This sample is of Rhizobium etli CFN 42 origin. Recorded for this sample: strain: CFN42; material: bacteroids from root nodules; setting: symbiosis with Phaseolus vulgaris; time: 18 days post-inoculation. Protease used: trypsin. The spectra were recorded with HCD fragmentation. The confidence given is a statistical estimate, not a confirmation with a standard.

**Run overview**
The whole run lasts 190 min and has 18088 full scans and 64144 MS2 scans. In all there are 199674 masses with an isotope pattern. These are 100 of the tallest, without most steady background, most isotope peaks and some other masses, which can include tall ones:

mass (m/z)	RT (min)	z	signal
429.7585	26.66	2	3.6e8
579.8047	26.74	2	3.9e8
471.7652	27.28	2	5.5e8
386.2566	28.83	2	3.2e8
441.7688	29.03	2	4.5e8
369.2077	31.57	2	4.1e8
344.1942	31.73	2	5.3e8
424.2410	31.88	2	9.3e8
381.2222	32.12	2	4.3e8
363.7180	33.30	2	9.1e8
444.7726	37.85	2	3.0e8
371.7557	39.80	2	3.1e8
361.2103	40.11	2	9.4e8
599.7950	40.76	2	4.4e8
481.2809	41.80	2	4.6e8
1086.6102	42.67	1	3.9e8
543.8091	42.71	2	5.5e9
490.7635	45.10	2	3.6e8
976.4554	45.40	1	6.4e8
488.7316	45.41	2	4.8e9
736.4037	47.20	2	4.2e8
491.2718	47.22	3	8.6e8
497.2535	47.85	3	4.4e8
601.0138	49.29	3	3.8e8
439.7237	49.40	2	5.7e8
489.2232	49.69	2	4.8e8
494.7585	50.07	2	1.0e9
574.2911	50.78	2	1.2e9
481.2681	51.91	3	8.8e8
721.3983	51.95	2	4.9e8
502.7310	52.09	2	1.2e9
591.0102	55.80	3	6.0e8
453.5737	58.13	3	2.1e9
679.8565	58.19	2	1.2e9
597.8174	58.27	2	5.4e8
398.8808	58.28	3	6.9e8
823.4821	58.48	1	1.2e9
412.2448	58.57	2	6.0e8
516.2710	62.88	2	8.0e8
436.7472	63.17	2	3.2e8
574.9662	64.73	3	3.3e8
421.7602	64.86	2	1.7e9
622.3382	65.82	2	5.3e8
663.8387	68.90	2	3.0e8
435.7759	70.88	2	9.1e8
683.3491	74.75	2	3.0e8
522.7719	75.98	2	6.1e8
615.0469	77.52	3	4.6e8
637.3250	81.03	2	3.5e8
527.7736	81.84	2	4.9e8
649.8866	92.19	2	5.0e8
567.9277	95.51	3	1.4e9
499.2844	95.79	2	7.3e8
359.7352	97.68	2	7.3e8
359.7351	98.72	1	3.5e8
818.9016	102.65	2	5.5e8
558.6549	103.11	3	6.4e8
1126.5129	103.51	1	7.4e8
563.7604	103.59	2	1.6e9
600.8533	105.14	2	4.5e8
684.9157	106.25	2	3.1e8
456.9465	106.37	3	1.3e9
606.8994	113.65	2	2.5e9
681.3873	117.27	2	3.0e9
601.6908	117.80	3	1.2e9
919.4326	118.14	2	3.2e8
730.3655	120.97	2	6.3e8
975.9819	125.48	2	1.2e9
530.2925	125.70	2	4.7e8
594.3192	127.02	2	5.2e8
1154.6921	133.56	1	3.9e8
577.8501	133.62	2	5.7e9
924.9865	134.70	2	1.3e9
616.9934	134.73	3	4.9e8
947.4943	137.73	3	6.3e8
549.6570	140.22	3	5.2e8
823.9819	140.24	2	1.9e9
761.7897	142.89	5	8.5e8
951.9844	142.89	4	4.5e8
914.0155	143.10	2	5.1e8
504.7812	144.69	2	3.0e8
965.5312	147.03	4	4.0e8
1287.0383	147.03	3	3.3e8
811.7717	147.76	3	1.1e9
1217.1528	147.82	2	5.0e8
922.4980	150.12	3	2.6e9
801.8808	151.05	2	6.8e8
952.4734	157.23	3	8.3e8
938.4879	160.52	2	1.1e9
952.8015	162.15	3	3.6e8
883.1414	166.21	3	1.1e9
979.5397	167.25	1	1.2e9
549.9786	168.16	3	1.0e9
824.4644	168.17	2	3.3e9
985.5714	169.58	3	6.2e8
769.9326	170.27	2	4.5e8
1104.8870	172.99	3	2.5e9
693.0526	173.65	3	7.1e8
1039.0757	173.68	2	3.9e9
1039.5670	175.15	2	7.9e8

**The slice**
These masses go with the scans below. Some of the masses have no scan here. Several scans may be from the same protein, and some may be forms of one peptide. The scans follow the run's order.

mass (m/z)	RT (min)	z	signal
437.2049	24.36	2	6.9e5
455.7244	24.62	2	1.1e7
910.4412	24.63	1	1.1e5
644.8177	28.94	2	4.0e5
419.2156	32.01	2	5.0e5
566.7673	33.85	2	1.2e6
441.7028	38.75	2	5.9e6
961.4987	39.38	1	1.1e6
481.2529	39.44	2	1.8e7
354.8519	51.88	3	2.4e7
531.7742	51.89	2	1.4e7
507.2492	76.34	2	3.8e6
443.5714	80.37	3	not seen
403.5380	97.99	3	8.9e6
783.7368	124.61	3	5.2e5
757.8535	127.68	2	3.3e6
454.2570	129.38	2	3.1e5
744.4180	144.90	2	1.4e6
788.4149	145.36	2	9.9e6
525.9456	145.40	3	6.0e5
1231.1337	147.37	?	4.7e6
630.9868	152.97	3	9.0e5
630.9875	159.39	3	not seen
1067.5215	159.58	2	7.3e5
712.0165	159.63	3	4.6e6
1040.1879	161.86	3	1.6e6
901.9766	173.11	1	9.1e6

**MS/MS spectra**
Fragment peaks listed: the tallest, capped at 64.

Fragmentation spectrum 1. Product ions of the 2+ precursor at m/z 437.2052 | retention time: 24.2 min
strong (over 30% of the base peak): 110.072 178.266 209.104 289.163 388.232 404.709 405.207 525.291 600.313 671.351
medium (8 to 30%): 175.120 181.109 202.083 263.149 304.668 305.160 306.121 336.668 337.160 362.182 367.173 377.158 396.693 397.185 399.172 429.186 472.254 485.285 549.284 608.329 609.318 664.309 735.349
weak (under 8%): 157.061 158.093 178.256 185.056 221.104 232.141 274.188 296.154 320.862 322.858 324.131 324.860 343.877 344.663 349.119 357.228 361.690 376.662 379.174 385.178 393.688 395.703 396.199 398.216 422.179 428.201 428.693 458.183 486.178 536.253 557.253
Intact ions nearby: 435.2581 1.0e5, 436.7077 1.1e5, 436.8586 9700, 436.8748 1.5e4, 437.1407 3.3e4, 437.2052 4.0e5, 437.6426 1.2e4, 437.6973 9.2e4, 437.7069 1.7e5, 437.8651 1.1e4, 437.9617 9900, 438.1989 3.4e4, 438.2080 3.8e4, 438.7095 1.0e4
Best match: SNM(+15.99)HVGGR [high]
Annotated peaks:
m/z 110.072: immonium H
m/z 158.093: y1-NH3
m/z 175.120: y1
m/z 185.056: b2-NH3
m/z 202.083: b2
m/z 232.141: y2
m/z 263.149: y5^2+
m/z 289.163: y3
m/z 304.668: y6-CH4SO^2+
m/z 336.668: y6^2+
m/z 349.119: b3
m/z 361.690: y7-CH4SO^2+
m/z 385.178: y7-NH3^2+
m/z 388.232: y4
m/z 393.688: y7^2+
m/z 405.207: parent-CH4SO^2+
m/z 422.179: b4-CH4SO
m/z 428.201: parent-H2O^2+
m/z 428.693: parent-NH3^2+
m/z 458.183: a4
m/z 486.178: b4
m/z 525.291: y5
m/z 608.329: y6-CH4SO
Looks chimeric with: HADQM(+15.99)VR/2 at m/z 436.71, with b2 209.104, y2 274.188, b3 324.131, y4 549.284, y5 664.309, y6 735.349

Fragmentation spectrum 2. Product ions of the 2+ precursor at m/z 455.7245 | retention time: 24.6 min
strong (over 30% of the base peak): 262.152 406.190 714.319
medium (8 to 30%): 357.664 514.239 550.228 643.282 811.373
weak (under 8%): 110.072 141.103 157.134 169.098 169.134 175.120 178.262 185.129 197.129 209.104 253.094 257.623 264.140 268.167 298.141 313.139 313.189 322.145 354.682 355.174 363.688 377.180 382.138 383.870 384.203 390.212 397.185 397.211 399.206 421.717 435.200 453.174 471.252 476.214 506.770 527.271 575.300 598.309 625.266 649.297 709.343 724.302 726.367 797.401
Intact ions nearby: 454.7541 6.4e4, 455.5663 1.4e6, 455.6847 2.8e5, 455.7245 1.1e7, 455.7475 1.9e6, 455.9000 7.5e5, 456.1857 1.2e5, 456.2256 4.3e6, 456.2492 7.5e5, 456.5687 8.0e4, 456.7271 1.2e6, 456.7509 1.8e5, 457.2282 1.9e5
Best match: VPAEHDSR [high]
Annotated peaks:
m/z 110.072: immonium H
m/z 141.103: internal PA-CO
m/z 169.098: internal PA
m/z 169.134: a2
m/z 175.120: y1
m/z 197.129: b2
m/z 253.094: internal HD
m/z 257.623: y4^2+
m/z 262.152: y2
m/z 268.167: b3
m/z 298.141: internal PAE
m/z 313.139: y5-H2O^2+
m/z 322.145: y5^2+
m/z 357.664: y6^2+
m/z 377.180: y3
m/z 382.138: internal EHD
m/z 397.185: y7-H2O^2+
m/z 397.211: b4
m/z 406.190: y7^2+
m/z 435.200: internal PAEH
m/z 453.174: internal AEHD
m/z 514.239: y4
m/z 550.228: internal PAEHD
m/z 625.266: y5-H2O
m/z 643.282: y5
m/z 649.297: b6
m/z 714.319: y6
m/z 811.373: y7

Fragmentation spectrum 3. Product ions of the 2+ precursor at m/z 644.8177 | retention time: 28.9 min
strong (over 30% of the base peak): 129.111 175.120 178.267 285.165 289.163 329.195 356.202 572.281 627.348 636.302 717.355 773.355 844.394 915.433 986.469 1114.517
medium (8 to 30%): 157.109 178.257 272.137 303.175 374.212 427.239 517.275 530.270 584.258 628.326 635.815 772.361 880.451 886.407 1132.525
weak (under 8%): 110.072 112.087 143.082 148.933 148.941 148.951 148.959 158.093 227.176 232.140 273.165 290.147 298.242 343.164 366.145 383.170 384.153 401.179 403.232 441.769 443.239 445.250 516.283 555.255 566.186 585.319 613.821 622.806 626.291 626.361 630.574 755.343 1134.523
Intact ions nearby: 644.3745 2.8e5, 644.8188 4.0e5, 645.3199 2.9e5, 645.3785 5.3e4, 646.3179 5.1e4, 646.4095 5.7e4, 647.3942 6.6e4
Best match: RTQADAENIDR [high]
Annotated peaks:
m/z 112.087: immonium R-NH3
m/z 157.109: y1-H2O
m/z 158.093: y1-NH3
m/z 175.120: y1
m/z 272.137: y2-H2O
m/z 290.147: y2
m/z 343.164: internal NID
m/z 403.232: y3
m/z 517.275: y4
m/z 555.255: b5-NH3
m/z 572.281: b5
m/z 626.291: b6-NH3
m/z 635.815: parent-H2O^2+
m/z 636.302: parent-NH3^2+
m/z 717.355: y6
m/z 772.361: b7
m/z 886.407: b8
m/z 1114.517: b10
m/z 1132.525: y10

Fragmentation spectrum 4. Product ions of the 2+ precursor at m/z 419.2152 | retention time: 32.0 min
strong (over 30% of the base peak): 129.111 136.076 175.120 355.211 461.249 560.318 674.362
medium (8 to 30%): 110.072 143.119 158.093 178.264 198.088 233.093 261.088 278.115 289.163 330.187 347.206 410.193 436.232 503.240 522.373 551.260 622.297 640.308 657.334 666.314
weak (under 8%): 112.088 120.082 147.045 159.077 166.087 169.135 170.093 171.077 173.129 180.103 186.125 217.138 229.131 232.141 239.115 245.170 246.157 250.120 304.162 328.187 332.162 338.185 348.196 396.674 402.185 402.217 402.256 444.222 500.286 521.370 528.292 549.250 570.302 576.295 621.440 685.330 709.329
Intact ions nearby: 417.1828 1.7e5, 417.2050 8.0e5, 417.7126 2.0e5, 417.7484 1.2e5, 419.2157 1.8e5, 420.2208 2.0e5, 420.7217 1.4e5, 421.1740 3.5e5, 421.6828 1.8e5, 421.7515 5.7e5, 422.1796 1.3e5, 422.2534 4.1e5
Best match: YNVNTAR [high]
Annotated peaks:
m/z 112.088: immonium R-NH3
m/z 136.076: immonium Y
m/z 158.093: y1-NH3
m/z 175.120: y1
m/z 229.131: y2-NH3
m/z 246.157: y2
m/z 250.120: a2
m/z 261.088: b2-NH3
m/z 278.115: b2
m/z 347.206: y3
m/z 444.222: y4-NH3
m/z 461.249: y4
m/z 560.318: y5
m/z 657.334: y6-NH3
m/z 674.362: y6

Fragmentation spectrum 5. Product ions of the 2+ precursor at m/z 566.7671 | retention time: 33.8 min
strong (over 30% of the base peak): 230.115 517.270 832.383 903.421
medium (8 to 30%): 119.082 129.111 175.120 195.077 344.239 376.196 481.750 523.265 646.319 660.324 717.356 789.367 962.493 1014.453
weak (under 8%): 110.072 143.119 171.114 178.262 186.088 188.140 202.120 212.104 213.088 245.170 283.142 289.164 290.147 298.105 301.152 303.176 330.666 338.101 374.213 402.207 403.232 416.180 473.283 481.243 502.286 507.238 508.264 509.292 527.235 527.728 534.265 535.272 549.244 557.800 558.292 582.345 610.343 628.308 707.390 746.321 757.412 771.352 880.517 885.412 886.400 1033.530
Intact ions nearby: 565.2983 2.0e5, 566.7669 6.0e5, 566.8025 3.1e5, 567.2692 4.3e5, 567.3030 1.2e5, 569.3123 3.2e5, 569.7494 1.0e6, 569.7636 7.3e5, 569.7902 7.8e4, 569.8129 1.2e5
Compared with scan 3, this peptide measures about 156.10 Da lighter. Recurring here: scan 3's y1, y2, y3, y4 and y6. Shifted by that mass: scan 3's b5 to 416.180 (b4 here).
Best match: TQADAENIDR [high]
Annotated peaks:
m/z 175.120: y1
m/z 202.120: a2
m/z 212.104: b2-H2O
m/z 213.088: b2-NH3
m/z 230.115: b2
m/z 283.142: b3-H2O
m/z 290.147: y2
m/z 301.152: b3
m/z 403.232: y3
m/z 416.180: b4
m/z 507.238: y9-H2O^2+
m/z 517.270: y4
m/z 628.308: y5-H2O
m/z 646.319: y5
m/z 717.356: y6
m/z 832.383: y7
m/z 885.412: y8-H2O
m/z 886.400: y8-NH3
m/z 903.421: y8
m/z 1014.453: y9-NH3

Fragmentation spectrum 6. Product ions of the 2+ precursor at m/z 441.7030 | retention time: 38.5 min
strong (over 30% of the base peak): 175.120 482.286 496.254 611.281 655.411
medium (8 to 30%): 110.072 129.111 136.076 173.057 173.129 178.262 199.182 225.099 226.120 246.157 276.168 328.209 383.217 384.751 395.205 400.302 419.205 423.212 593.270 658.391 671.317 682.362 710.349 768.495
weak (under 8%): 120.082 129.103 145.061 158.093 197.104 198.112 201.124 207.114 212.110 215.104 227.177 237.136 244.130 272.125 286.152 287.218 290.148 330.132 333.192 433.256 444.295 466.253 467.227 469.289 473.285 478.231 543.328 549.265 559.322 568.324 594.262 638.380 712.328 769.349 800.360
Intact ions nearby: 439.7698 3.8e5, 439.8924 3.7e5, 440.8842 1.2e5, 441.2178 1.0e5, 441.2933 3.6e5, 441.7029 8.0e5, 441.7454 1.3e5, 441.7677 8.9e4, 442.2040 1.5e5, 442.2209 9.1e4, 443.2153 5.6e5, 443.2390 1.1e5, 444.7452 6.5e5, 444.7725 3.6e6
Best match: DGVDTGYR [high]
Annotated peaks:
m/z 136.076: immonium Y
m/z 145.061: a2
m/z 158.093: y1-NH3
m/z 173.057: b2
m/z 175.120: y1
m/z 244.130: a3
m/z 272.125: b3
m/z 395.205: y3
m/z 496.254: y4
m/z 593.270: y5-H2O
m/z 611.281: y5
m/z 710.349: y6

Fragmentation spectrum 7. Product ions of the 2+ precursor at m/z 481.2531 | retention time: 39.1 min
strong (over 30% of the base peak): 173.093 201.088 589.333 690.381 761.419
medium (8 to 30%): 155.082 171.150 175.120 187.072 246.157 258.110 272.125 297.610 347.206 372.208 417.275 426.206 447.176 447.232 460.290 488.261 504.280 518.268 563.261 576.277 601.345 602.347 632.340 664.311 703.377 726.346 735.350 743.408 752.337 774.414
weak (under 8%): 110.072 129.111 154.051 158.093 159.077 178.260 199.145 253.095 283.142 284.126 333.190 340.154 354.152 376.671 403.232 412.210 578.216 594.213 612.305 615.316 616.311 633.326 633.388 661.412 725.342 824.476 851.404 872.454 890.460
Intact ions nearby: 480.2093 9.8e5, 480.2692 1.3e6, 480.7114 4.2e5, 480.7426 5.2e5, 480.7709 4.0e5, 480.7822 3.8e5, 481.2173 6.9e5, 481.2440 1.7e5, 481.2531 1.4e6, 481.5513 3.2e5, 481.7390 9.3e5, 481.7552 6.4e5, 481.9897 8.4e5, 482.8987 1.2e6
Best match: AEATELTAR [high]
Annotated peaks:
m/z 158.093: y1-NH3
m/z 173.093: a2
m/z 175.120: y1
m/z 201.088: b2
m/z 246.157: y2
m/z 272.125: b3
m/z 347.206: y3
m/z 372.208: y7-H2O^2+
m/z 460.290: y4
m/z 589.333: y5
m/z 690.381: y6
m/z 743.408: y7-H2O
m/z 761.419: y7
m/z 872.454: y8-H2O
m/z 890.460: y8

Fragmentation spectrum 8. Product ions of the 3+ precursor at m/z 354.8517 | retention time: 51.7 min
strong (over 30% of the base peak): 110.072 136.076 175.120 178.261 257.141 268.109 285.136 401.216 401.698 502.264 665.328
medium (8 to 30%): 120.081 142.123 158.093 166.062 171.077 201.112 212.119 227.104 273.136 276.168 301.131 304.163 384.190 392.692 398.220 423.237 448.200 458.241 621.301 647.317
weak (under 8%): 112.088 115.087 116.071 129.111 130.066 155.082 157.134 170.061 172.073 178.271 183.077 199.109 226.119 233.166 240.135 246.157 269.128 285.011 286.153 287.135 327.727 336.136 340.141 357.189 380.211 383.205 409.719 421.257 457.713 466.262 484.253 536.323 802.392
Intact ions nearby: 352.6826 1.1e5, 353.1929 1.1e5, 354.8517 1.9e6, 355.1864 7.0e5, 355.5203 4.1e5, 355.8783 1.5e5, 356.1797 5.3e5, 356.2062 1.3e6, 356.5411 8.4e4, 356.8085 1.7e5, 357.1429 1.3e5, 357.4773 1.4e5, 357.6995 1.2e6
Best match: LFHYTPER [high]
Annotated peaks:
m/z 110.072: immonium H
m/z 112.088: immonium R-NH3
m/z 120.081: immonium F
m/z 136.076: immonium Y
m/z 158.093: y1-NH3
m/z 175.120: y1
m/z 199.109: internal TP
m/z 201.112: y3^2+
m/z 227.104: internal PE
m/z 233.166: a2
m/z 257.141: internal FH-CO
m/z 273.136: internal HY-CO
m/z 285.136: internal FH
m/z 286.153: y2-H2O
m/z 287.135: y2-NH3
m/z 301.131: internal HY
m/z 304.163: y2
m/z 380.211: b3-H2O
m/z 383.205: y3-H2O
m/z 384.190: y3-NH3
m/z 392.692: y6-H2O^2+
m/z 398.220: b3
m/z 401.216: y3
m/z 401.698: y6^2+
m/z 448.200: internal FHY
m/z 484.253: y4-H2O
m/z 502.264: y4
m/z 647.317: y5-H2O
m/z 665.328: y5
m/z 802.392: y6

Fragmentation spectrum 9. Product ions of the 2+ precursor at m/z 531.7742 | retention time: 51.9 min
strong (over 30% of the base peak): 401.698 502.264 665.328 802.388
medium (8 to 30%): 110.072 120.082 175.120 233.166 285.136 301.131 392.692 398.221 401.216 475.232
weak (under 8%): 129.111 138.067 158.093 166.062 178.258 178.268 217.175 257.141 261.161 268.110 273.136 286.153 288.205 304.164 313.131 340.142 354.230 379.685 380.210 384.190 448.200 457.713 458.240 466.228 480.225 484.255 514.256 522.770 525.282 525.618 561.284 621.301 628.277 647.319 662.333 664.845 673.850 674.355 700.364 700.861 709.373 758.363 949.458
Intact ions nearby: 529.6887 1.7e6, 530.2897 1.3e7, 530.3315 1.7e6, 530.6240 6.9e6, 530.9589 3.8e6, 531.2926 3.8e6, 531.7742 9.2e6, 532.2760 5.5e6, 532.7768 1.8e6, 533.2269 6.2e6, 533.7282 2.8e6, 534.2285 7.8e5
The same neutral mass as scan 8, at another charge and at about the same time. Recurring here: that scan's b3, y1, y2, y3, y4, y5, y6 and y6^2+.
Best match: LFHYTPER [high]
Annotated peaks:
m/z 110.072: immonium H
m/z 120.082: immonium F
m/z 158.093: y1-NH3
m/z 175.120: y1
m/z 233.166: a2
m/z 257.141: internal FH-CO
m/z 261.161: b2
m/z 273.136: internal HY-CO
m/z 285.136: internal FH
m/z 286.153: y2-H2O
m/z 301.131: internal HY
m/z 304.164: y2
m/z 380.210: b3-H2O
m/z 384.190: y3-NH3
m/z 392.692: y6-H2O^2+
m/z 398.221: b3
m/z 401.216: y3
m/z 401.698: y6^2+
m/z 448.200: internal FHY
m/z 466.228: y7-H2O^2+
m/z 475.232: y7^2+
m/z 484.255: y4-H2O
m/z 502.264: y4
m/z 522.770: parent-H2O^2+
m/z 561.284: b4
m/z 647.319: y5-H2O
m/z 662.333: b5
m/z 665.328: y5
m/z 802.388: y6
m/z 949.458: y7

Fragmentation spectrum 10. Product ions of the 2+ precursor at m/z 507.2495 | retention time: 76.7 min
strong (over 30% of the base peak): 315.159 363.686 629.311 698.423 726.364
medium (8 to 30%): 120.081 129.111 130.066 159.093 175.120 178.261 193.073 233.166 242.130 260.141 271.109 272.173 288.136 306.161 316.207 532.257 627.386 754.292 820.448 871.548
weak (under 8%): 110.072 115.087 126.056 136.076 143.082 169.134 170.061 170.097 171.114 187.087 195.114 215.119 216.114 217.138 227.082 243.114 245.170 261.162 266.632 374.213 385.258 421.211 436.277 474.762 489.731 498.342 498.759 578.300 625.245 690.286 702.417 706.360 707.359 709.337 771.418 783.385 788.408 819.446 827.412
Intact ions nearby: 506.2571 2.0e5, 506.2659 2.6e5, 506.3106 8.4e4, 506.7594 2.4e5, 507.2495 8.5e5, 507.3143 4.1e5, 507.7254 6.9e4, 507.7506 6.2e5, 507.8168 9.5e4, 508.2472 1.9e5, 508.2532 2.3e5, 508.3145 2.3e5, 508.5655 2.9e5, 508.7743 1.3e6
Best match: WTPPPEMR [high]
Annotated peaks:
m/z 159.093: immonium W
m/z 175.120: y1
m/z 195.114: internal PP
m/z 260.141: a2
m/z 266.632: y4^2+
m/z 288.136: b2
m/z 306.161: y2
m/z 315.159: y5^2+
m/z 363.686: y6^2+
m/z 421.211: internal PPPE
m/z 532.257: y4
m/z 629.311: y5
m/z 709.337: y6-NH3
m/z 726.364: y6
m/z 827.412: y7

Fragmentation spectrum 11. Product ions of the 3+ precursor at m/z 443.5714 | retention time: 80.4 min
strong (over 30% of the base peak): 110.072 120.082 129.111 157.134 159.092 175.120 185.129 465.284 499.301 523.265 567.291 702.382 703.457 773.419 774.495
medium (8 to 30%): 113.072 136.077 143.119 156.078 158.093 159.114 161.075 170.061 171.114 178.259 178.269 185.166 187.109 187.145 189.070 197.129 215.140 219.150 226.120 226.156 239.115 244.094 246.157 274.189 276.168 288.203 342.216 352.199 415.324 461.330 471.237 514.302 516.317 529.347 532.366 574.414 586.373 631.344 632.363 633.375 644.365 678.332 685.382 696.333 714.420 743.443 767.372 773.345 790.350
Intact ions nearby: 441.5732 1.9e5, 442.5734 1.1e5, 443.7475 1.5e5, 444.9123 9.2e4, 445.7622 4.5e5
Best match: HTLLPAEGSFTR [high]
Annotated peaks:
m/z 110.072: immonium H
m/z 120.082: immonium F
m/z 158.093: y1-NH3
m/z 175.120: y1
m/z 239.115: b2
m/z 276.168: y2
m/z 352.199: b3
m/z 465.284: b4
m/z 567.291: y5
m/z 633.375: b6
m/z 696.333: y6
m/z 767.372: y7

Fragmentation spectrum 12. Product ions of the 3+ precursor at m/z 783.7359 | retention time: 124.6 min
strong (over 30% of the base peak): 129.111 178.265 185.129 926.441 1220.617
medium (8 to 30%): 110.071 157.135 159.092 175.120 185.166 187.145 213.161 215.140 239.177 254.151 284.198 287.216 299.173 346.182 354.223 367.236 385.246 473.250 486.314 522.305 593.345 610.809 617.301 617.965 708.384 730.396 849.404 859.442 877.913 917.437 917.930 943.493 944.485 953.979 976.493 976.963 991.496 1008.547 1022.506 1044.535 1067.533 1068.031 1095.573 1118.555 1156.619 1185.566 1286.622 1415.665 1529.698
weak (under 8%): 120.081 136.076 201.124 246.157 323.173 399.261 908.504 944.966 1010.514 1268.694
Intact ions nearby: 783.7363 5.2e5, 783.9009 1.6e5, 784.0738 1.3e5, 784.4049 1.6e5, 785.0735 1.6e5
Best match: IAVLTPGPANETYYEHAYIAR [high]
Annotated peaks:
m/z 110.071: immonium H
m/z 136.076: immonium Y
m/z 157.135: a2
m/z 175.120: y1
m/z 185.129: b2
m/z 185.166: internal VL-CO
m/z 187.145: internal LT-CO
m/z 213.161: internal VL
m/z 215.140: internal LT
m/z 246.157: y2
m/z 284.198: b3
m/z 323.173: internal PGPA
m/z 385.246: internal AVLT
m/z 522.305: y4
m/z 593.345: y5
m/z 730.396: y6
m/z 849.404: y14^2+
m/z 859.442: y7
m/z 877.913: y15^2+
m/z 917.437: y16-H2O^2+
m/z 917.930: y16-NH3^2+
m/z 926.441: y16^2+
m/z 976.963: y17^2+
m/z 1022.506: y8
m/z 1118.555: y20^2+
m/z 1185.566: y9
m/z 1286.622: y10
m/z 1415.665: y11
m/z 1529.698: y12

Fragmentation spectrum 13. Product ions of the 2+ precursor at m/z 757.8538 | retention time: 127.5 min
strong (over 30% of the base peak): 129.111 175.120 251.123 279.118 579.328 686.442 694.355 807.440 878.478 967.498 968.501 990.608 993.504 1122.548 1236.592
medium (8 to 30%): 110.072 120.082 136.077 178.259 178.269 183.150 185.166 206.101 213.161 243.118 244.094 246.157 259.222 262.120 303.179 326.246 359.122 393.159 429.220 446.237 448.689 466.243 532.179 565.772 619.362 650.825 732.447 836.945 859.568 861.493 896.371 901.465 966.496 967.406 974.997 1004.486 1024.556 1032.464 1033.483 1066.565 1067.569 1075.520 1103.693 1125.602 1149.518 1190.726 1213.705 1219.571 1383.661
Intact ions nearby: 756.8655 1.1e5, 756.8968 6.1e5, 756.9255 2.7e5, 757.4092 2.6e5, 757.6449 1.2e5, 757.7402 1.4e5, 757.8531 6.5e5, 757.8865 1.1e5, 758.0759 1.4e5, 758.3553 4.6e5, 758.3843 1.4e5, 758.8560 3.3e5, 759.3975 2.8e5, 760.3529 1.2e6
Best match: MFNEDAIDLYQR [high]
Annotated peaks:
m/z 120.082: immonium F
m/z 136.077: immonium Y
m/z 175.120: y1
m/z 244.094: internal NE
m/z 251.123: a2
m/z 262.120: internal FN
m/z 279.118: b2
m/z 303.179: y2
m/z 359.122: internal NED
m/z 393.159: b3
m/z 466.243: y3
m/z 579.328: y4
m/z 694.355: y5
m/z 807.440: y6
m/z 878.478: y7
m/z 993.504: y8
m/z 1122.548: y9
m/z 1219.571: y10-NH3
m/z 1236.592: y10
m/z 1383.661: y11

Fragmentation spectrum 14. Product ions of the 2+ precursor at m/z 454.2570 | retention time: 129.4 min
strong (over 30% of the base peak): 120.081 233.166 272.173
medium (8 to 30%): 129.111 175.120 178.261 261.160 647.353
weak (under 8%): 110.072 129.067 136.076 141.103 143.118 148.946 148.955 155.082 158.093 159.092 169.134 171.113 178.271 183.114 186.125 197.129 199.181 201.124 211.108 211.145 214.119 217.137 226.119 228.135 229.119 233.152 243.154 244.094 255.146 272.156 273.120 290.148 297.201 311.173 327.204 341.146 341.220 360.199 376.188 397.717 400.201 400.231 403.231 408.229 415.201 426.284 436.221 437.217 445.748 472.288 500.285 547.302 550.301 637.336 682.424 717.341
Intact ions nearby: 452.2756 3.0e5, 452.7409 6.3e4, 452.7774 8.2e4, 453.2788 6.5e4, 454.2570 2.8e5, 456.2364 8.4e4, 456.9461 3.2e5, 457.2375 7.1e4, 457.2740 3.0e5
Best match: FIFLDPR [fairly high]
Annotated peaks:
m/z 120.081: immonium F
m/z 158.093: y1-NH3
m/z 175.120: y1
m/z 201.124: internal LD-CO
m/z 229.119: internal LD
m/z 233.166: a2
m/z 255.146: y2-NH3
m/z 261.160: b2
m/z 272.173: y2
m/z 376.188: internal FLD
m/z 408.229: b3
m/z 445.748: parent-NH3^2+
m/z 500.285: y4
m/z 647.353: y5

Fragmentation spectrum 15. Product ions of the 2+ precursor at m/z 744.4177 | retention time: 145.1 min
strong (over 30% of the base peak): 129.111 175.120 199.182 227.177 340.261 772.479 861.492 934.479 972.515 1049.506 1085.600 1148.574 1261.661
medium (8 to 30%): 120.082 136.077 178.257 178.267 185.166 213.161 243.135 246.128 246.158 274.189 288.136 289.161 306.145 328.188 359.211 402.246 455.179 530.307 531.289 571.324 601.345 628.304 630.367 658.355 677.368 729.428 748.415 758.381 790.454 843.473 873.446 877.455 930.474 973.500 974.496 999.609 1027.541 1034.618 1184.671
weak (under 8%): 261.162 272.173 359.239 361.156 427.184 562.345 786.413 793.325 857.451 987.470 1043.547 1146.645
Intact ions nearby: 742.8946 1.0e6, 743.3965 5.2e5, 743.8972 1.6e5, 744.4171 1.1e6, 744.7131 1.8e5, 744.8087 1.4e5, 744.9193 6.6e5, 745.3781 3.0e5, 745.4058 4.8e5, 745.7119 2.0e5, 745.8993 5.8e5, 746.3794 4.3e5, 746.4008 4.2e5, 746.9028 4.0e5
Best match: IILVDGEFAGAINR [high]
Annotated peaks:
m/z 120.082: immonium F
m/z 175.120: y1
m/z 185.166: internal LV-CO
m/z 199.182: a2
m/z 213.161: internal LV
m/z 227.177: b2
m/z 289.161: y2
m/z 328.188: internal LVD
m/z 340.261: b3
m/z 402.246: y3
m/z 530.307: y5
m/z 601.345: y6
m/z 748.415: y7
m/z 877.455: y8
m/z 934.479: y9
m/z 1049.506: y10
m/z 1148.574: y11
m/z 1261.661: y12

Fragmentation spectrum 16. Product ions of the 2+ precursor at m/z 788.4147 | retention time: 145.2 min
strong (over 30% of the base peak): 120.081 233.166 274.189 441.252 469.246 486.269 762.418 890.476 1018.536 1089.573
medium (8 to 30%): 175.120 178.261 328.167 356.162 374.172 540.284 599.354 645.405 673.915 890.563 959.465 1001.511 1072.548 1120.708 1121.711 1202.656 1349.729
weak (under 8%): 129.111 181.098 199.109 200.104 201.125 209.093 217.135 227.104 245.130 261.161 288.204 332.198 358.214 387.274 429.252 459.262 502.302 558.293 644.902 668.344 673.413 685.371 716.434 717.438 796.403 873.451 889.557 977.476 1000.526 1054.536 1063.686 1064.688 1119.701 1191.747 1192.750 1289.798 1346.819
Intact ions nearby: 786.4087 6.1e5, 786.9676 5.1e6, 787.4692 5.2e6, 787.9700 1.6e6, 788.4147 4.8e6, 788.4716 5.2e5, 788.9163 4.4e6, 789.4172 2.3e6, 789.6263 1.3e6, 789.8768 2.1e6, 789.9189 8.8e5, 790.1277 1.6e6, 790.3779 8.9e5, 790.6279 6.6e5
Best match: EPFIAQQYLPDVR [high]
Annotated peaks:
m/z 120.081: immonium F
m/z 175.120: y1
m/z 199.109: a2
m/z 200.104: internal AQ
m/z 209.093: b2-H2O
m/z 217.135: internal PF-CO
m/z 227.104: b2
m/z 233.166: internal FI-CO
m/z 245.130: internal PF
m/z 261.161: internal FI
m/z 274.189: y2
m/z 332.198: internal FIA
m/z 356.162: b3-H2O
m/z 358.214: internal PFI
m/z 374.172: b3
m/z 429.252: internal PFIA
m/z 469.246: b4-H2O
m/z 486.269: y4
m/z 540.284: b5-H2O
m/z 558.293: b5
m/z 599.354: y5
m/z 668.344: b6-H2O
m/z 685.371: internal PFIAQQ
m/z 762.418: y6
m/z 796.403: b7-H2O
m/z 873.451: y7-NH3
m/z 890.476: y7
m/z 959.465: b8-H2O
m/z 977.476: b8
m/z 1000.526: y8-H2O
m/z 1001.511: y8-NH3
m/z 1018.536: y8
m/z 1072.548: b9-H2O
m/z 1089.573: y9
m/z 1202.656: y10
m/z 1349.729: y11

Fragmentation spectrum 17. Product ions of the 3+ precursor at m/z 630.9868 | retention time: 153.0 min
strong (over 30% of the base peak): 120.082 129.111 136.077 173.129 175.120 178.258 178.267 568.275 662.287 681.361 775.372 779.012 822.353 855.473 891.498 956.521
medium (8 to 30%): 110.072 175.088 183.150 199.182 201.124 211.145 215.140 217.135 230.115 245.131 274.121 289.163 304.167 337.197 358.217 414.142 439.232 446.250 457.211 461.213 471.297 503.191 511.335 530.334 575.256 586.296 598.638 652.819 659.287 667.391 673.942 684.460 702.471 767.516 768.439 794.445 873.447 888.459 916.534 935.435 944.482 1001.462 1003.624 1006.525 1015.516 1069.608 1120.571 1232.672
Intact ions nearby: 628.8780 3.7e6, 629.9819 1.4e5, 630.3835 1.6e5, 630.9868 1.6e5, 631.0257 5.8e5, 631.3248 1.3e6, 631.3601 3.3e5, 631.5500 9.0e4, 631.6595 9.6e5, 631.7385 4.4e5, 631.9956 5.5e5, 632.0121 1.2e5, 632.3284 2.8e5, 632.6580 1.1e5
Best match: PPFDMAYITSTHLLER [high]
Annotated peaks:
m/z 110.072: immonium H
m/z 120.082: immonium F
m/z 136.077: immonium Y
m/z 175.120: y1
m/z 304.167: y2
m/z 439.232: internal STHL
m/z 457.211: b4
m/z 530.334: y4
m/z 598.638: y15^3+
m/z 659.287: b6
m/z 667.391: y5
m/z 768.439: y6
m/z 822.353: b7
m/z 855.473: y7
m/z 888.459: y15-H2O^2+
m/z 935.435: b8
m/z 956.521: y8
m/z 1069.608: y9
m/z 1232.672: y10

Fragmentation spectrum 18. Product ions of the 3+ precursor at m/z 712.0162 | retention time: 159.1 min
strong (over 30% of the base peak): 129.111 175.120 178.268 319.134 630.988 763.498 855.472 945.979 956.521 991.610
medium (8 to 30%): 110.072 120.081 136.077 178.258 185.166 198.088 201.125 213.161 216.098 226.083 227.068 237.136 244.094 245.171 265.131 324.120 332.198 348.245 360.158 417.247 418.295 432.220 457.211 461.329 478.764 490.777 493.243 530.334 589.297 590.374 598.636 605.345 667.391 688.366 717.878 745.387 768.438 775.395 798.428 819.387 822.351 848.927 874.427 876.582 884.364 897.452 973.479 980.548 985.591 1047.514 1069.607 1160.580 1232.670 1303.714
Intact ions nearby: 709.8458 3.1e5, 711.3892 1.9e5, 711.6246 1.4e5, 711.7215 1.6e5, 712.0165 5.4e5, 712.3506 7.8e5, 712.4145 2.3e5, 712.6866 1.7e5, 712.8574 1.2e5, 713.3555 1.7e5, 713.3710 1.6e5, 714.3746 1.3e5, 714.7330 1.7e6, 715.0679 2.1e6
Relative to scan 17, the neutral mass is about 243.09 Da heavier. The peaks in common include scan 17's y4, y5, y6, y7, y8, y9, y10 and y15^3+.
Best match: QDPPFDMAYITSTHLLER [high]
Annotated peaks:
m/z 110.072: immonium H
m/z 120.081: immonium F
m/z 136.077: immonium Y
m/z 175.120: y1
m/z 216.098: a2
m/z 226.083: b2-H2O
m/z 227.068: b2-NH3
m/z 244.094: b2
m/z 324.120: b3-NH3
m/z 360.158: internal PFD
m/z 417.247: y3
m/z 457.211: internal DPPF
m/z 478.764: y8^2+
m/z 530.334: y4
m/z 598.636: y15^3+
m/z 630.988: y16^3+
m/z 667.391: y5
m/z 717.878: y12^2+
m/z 768.438: y6
m/z 775.395: y13^2+
m/z 848.927: y14^2+
m/z 855.472: y7
m/z 884.364: b8-H2O
m/z 897.452: y15^2+
m/z 945.979: y16^2+
m/z 956.521: y8
m/z 1069.607: y9
m/z 1232.670: y10
m/z 1303.714: y11

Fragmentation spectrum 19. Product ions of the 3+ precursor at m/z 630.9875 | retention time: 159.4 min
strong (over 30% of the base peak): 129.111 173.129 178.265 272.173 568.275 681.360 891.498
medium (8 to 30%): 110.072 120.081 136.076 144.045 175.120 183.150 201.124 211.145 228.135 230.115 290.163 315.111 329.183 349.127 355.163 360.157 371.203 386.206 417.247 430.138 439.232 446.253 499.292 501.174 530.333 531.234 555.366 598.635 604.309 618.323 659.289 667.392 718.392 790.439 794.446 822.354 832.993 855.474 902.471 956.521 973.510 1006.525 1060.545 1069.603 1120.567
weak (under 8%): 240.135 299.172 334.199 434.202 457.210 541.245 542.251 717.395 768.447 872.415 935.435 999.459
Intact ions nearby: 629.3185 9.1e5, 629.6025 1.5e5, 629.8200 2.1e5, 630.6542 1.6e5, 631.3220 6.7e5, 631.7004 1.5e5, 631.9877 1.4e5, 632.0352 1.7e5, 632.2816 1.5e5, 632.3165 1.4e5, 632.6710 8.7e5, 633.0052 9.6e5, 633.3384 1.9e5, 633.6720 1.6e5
Same precursor as scan 17, but 6 min later. Recurring here: that scan's y1, y4, y5, y6, y7, y8, y9 and y15^3+.
Best match: PPFDMAYITSTHLLER [high]
Annotated peaks:
m/z 110.072: immonium H
m/z 120.081: immonium F
m/z 136.076: immonium Y
m/z 175.120: y1
m/z 334.199: y5^2+
m/z 417.247: y3
m/z 457.210: b4
m/z 530.333: y4
m/z 598.635: y15^3+
m/z 659.289: b6
m/z 667.392: y5
m/z 768.447: y6
m/z 822.354: b7
m/z 855.474: y7
m/z 935.435: b8
m/z 956.521: y8
m/z 1069.603: y9

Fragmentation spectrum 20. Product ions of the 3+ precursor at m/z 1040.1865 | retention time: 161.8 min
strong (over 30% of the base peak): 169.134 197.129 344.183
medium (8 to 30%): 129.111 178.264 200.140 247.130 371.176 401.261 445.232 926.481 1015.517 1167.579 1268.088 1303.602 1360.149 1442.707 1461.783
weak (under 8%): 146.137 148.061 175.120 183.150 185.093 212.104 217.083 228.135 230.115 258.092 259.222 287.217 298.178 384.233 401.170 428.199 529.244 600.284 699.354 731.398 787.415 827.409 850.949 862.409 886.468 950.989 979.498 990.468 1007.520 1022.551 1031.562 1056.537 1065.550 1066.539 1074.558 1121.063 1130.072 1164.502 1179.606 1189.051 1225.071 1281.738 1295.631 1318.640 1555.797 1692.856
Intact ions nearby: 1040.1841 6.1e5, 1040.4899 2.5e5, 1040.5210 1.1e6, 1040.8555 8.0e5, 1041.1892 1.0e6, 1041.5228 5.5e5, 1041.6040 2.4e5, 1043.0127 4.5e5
Best match: C(+57.02)PIGTAVQVLPHIADQAEGATQVSETTPVE [high]
Annotated peaks:
m/z 148.061: y1
m/z 212.104: internal GTA-H2O
m/z 230.115: internal GTA
m/z 247.130: y2
m/z 258.092: b2
m/z 298.178: internal TPV
m/z 344.183: y3
m/z 371.176: b3
m/z 428.199: b4
m/z 445.232: y4
m/z 529.244: b5
m/z 600.284: b6
m/z 699.354: b7
m/z 827.409: b8
m/z 850.949: b16^2+
m/z 886.468: b17^2+
m/z 926.481: b9
m/z 950.989: b18^2+
m/z 979.498: b19^2+
m/z 1056.537: b21-H2O^2+
m/z 1065.550: b21^2+
m/z 1121.063: b22-NH3^2+
m/z 1555.797: b15-NH3

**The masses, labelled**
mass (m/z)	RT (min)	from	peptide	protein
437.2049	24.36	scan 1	SNM(+15.99)HVGGR	gshB
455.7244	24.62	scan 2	VPAEHDSR	gshB
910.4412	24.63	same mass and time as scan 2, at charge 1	VPAEHDSR	gshB
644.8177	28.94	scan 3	RTQADAENIDR	ABC transporter, permease protein (Q2KDZ1)
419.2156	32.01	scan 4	YNVNTAR	Hypothetical conserved protein (Q2K491)
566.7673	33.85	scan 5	TQADAENIDR	ABC transporter, permease protein (Q2KDZ1)
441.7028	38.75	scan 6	DGVDTGYR	Hypothetical conserved protein (Q2JYH6)
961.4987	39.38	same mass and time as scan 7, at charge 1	AEATELTAR	gshB
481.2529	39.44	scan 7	AEATELTAR	gshB
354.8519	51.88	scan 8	LFHYTPER	gshB
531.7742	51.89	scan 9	LFHYTPER	gshB
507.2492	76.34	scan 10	WTPPPEMR	Hypothetical conserved protein (Q2JYH6)
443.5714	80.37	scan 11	HTLLPAEGSFTR	Hypothetical conserved protein (Q2K491)
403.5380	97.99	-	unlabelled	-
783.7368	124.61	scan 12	IAVLTPGPANETYYEHAYIAR	Hypothetical conserved protein (Q2K491)
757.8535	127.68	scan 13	MFNEDAIDLYQR	Hypothetical conserved protein (Q2JYH6)
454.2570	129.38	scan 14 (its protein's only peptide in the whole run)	FIFLDPR	Transcriptional regulator protein (Q2K6Y7) (rests on one peptide)
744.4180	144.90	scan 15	IILVDGEFAGAINR	gshB
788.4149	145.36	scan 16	EPFIAQQYLPDVR	gshB
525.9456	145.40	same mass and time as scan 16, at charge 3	EPFIAQQYLPDVR	gshB
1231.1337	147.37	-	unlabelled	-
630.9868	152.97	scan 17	PPFDMAYITSTHLLER	gshB
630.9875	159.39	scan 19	PPFDMAYITSTHLLER	gshB
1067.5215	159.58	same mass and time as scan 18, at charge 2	QDPPFDMAYITSTHLLER	gshB
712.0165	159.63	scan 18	QDPPFDMAYITSTHLLER	gshB
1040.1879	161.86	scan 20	C(+57.02)PIGTAVQVLPHIADQAEGATQVSETTPVE	Hypothetical conserved protein (Q2JYH6)
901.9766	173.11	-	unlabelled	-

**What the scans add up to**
- Scans 1, 2, 7, 8, 9, 15, 16, 17, 18 and 19: 8 peptides of Glutathione synthetase (gshB, Q2KDE2). These scans cover residues 38-45, 90-107, 195-207 and 213-251 of its 315 residues.
- Scans 3 and 5: 2 peptides of ABC transporter, permease protein (RHE_CH00120, Q2KDZ1). These scans cover residues 519-529 of its 567 residues.
- Scans 4, 11 and 12: 3 peptides of Hypothetical conserved protein (RHE_CH03590, Q2K491). These scans cover residues 241-261, 507-518 and 712-718 of its 805 residues.
- Scans 6, 10, 13 and 20: 4 peptides of Hypothetical conserved protein (RHE_PF00470, Q2JYH6). These scans cover residues 119-126, 155-162 and 183-224 of its 224 residues.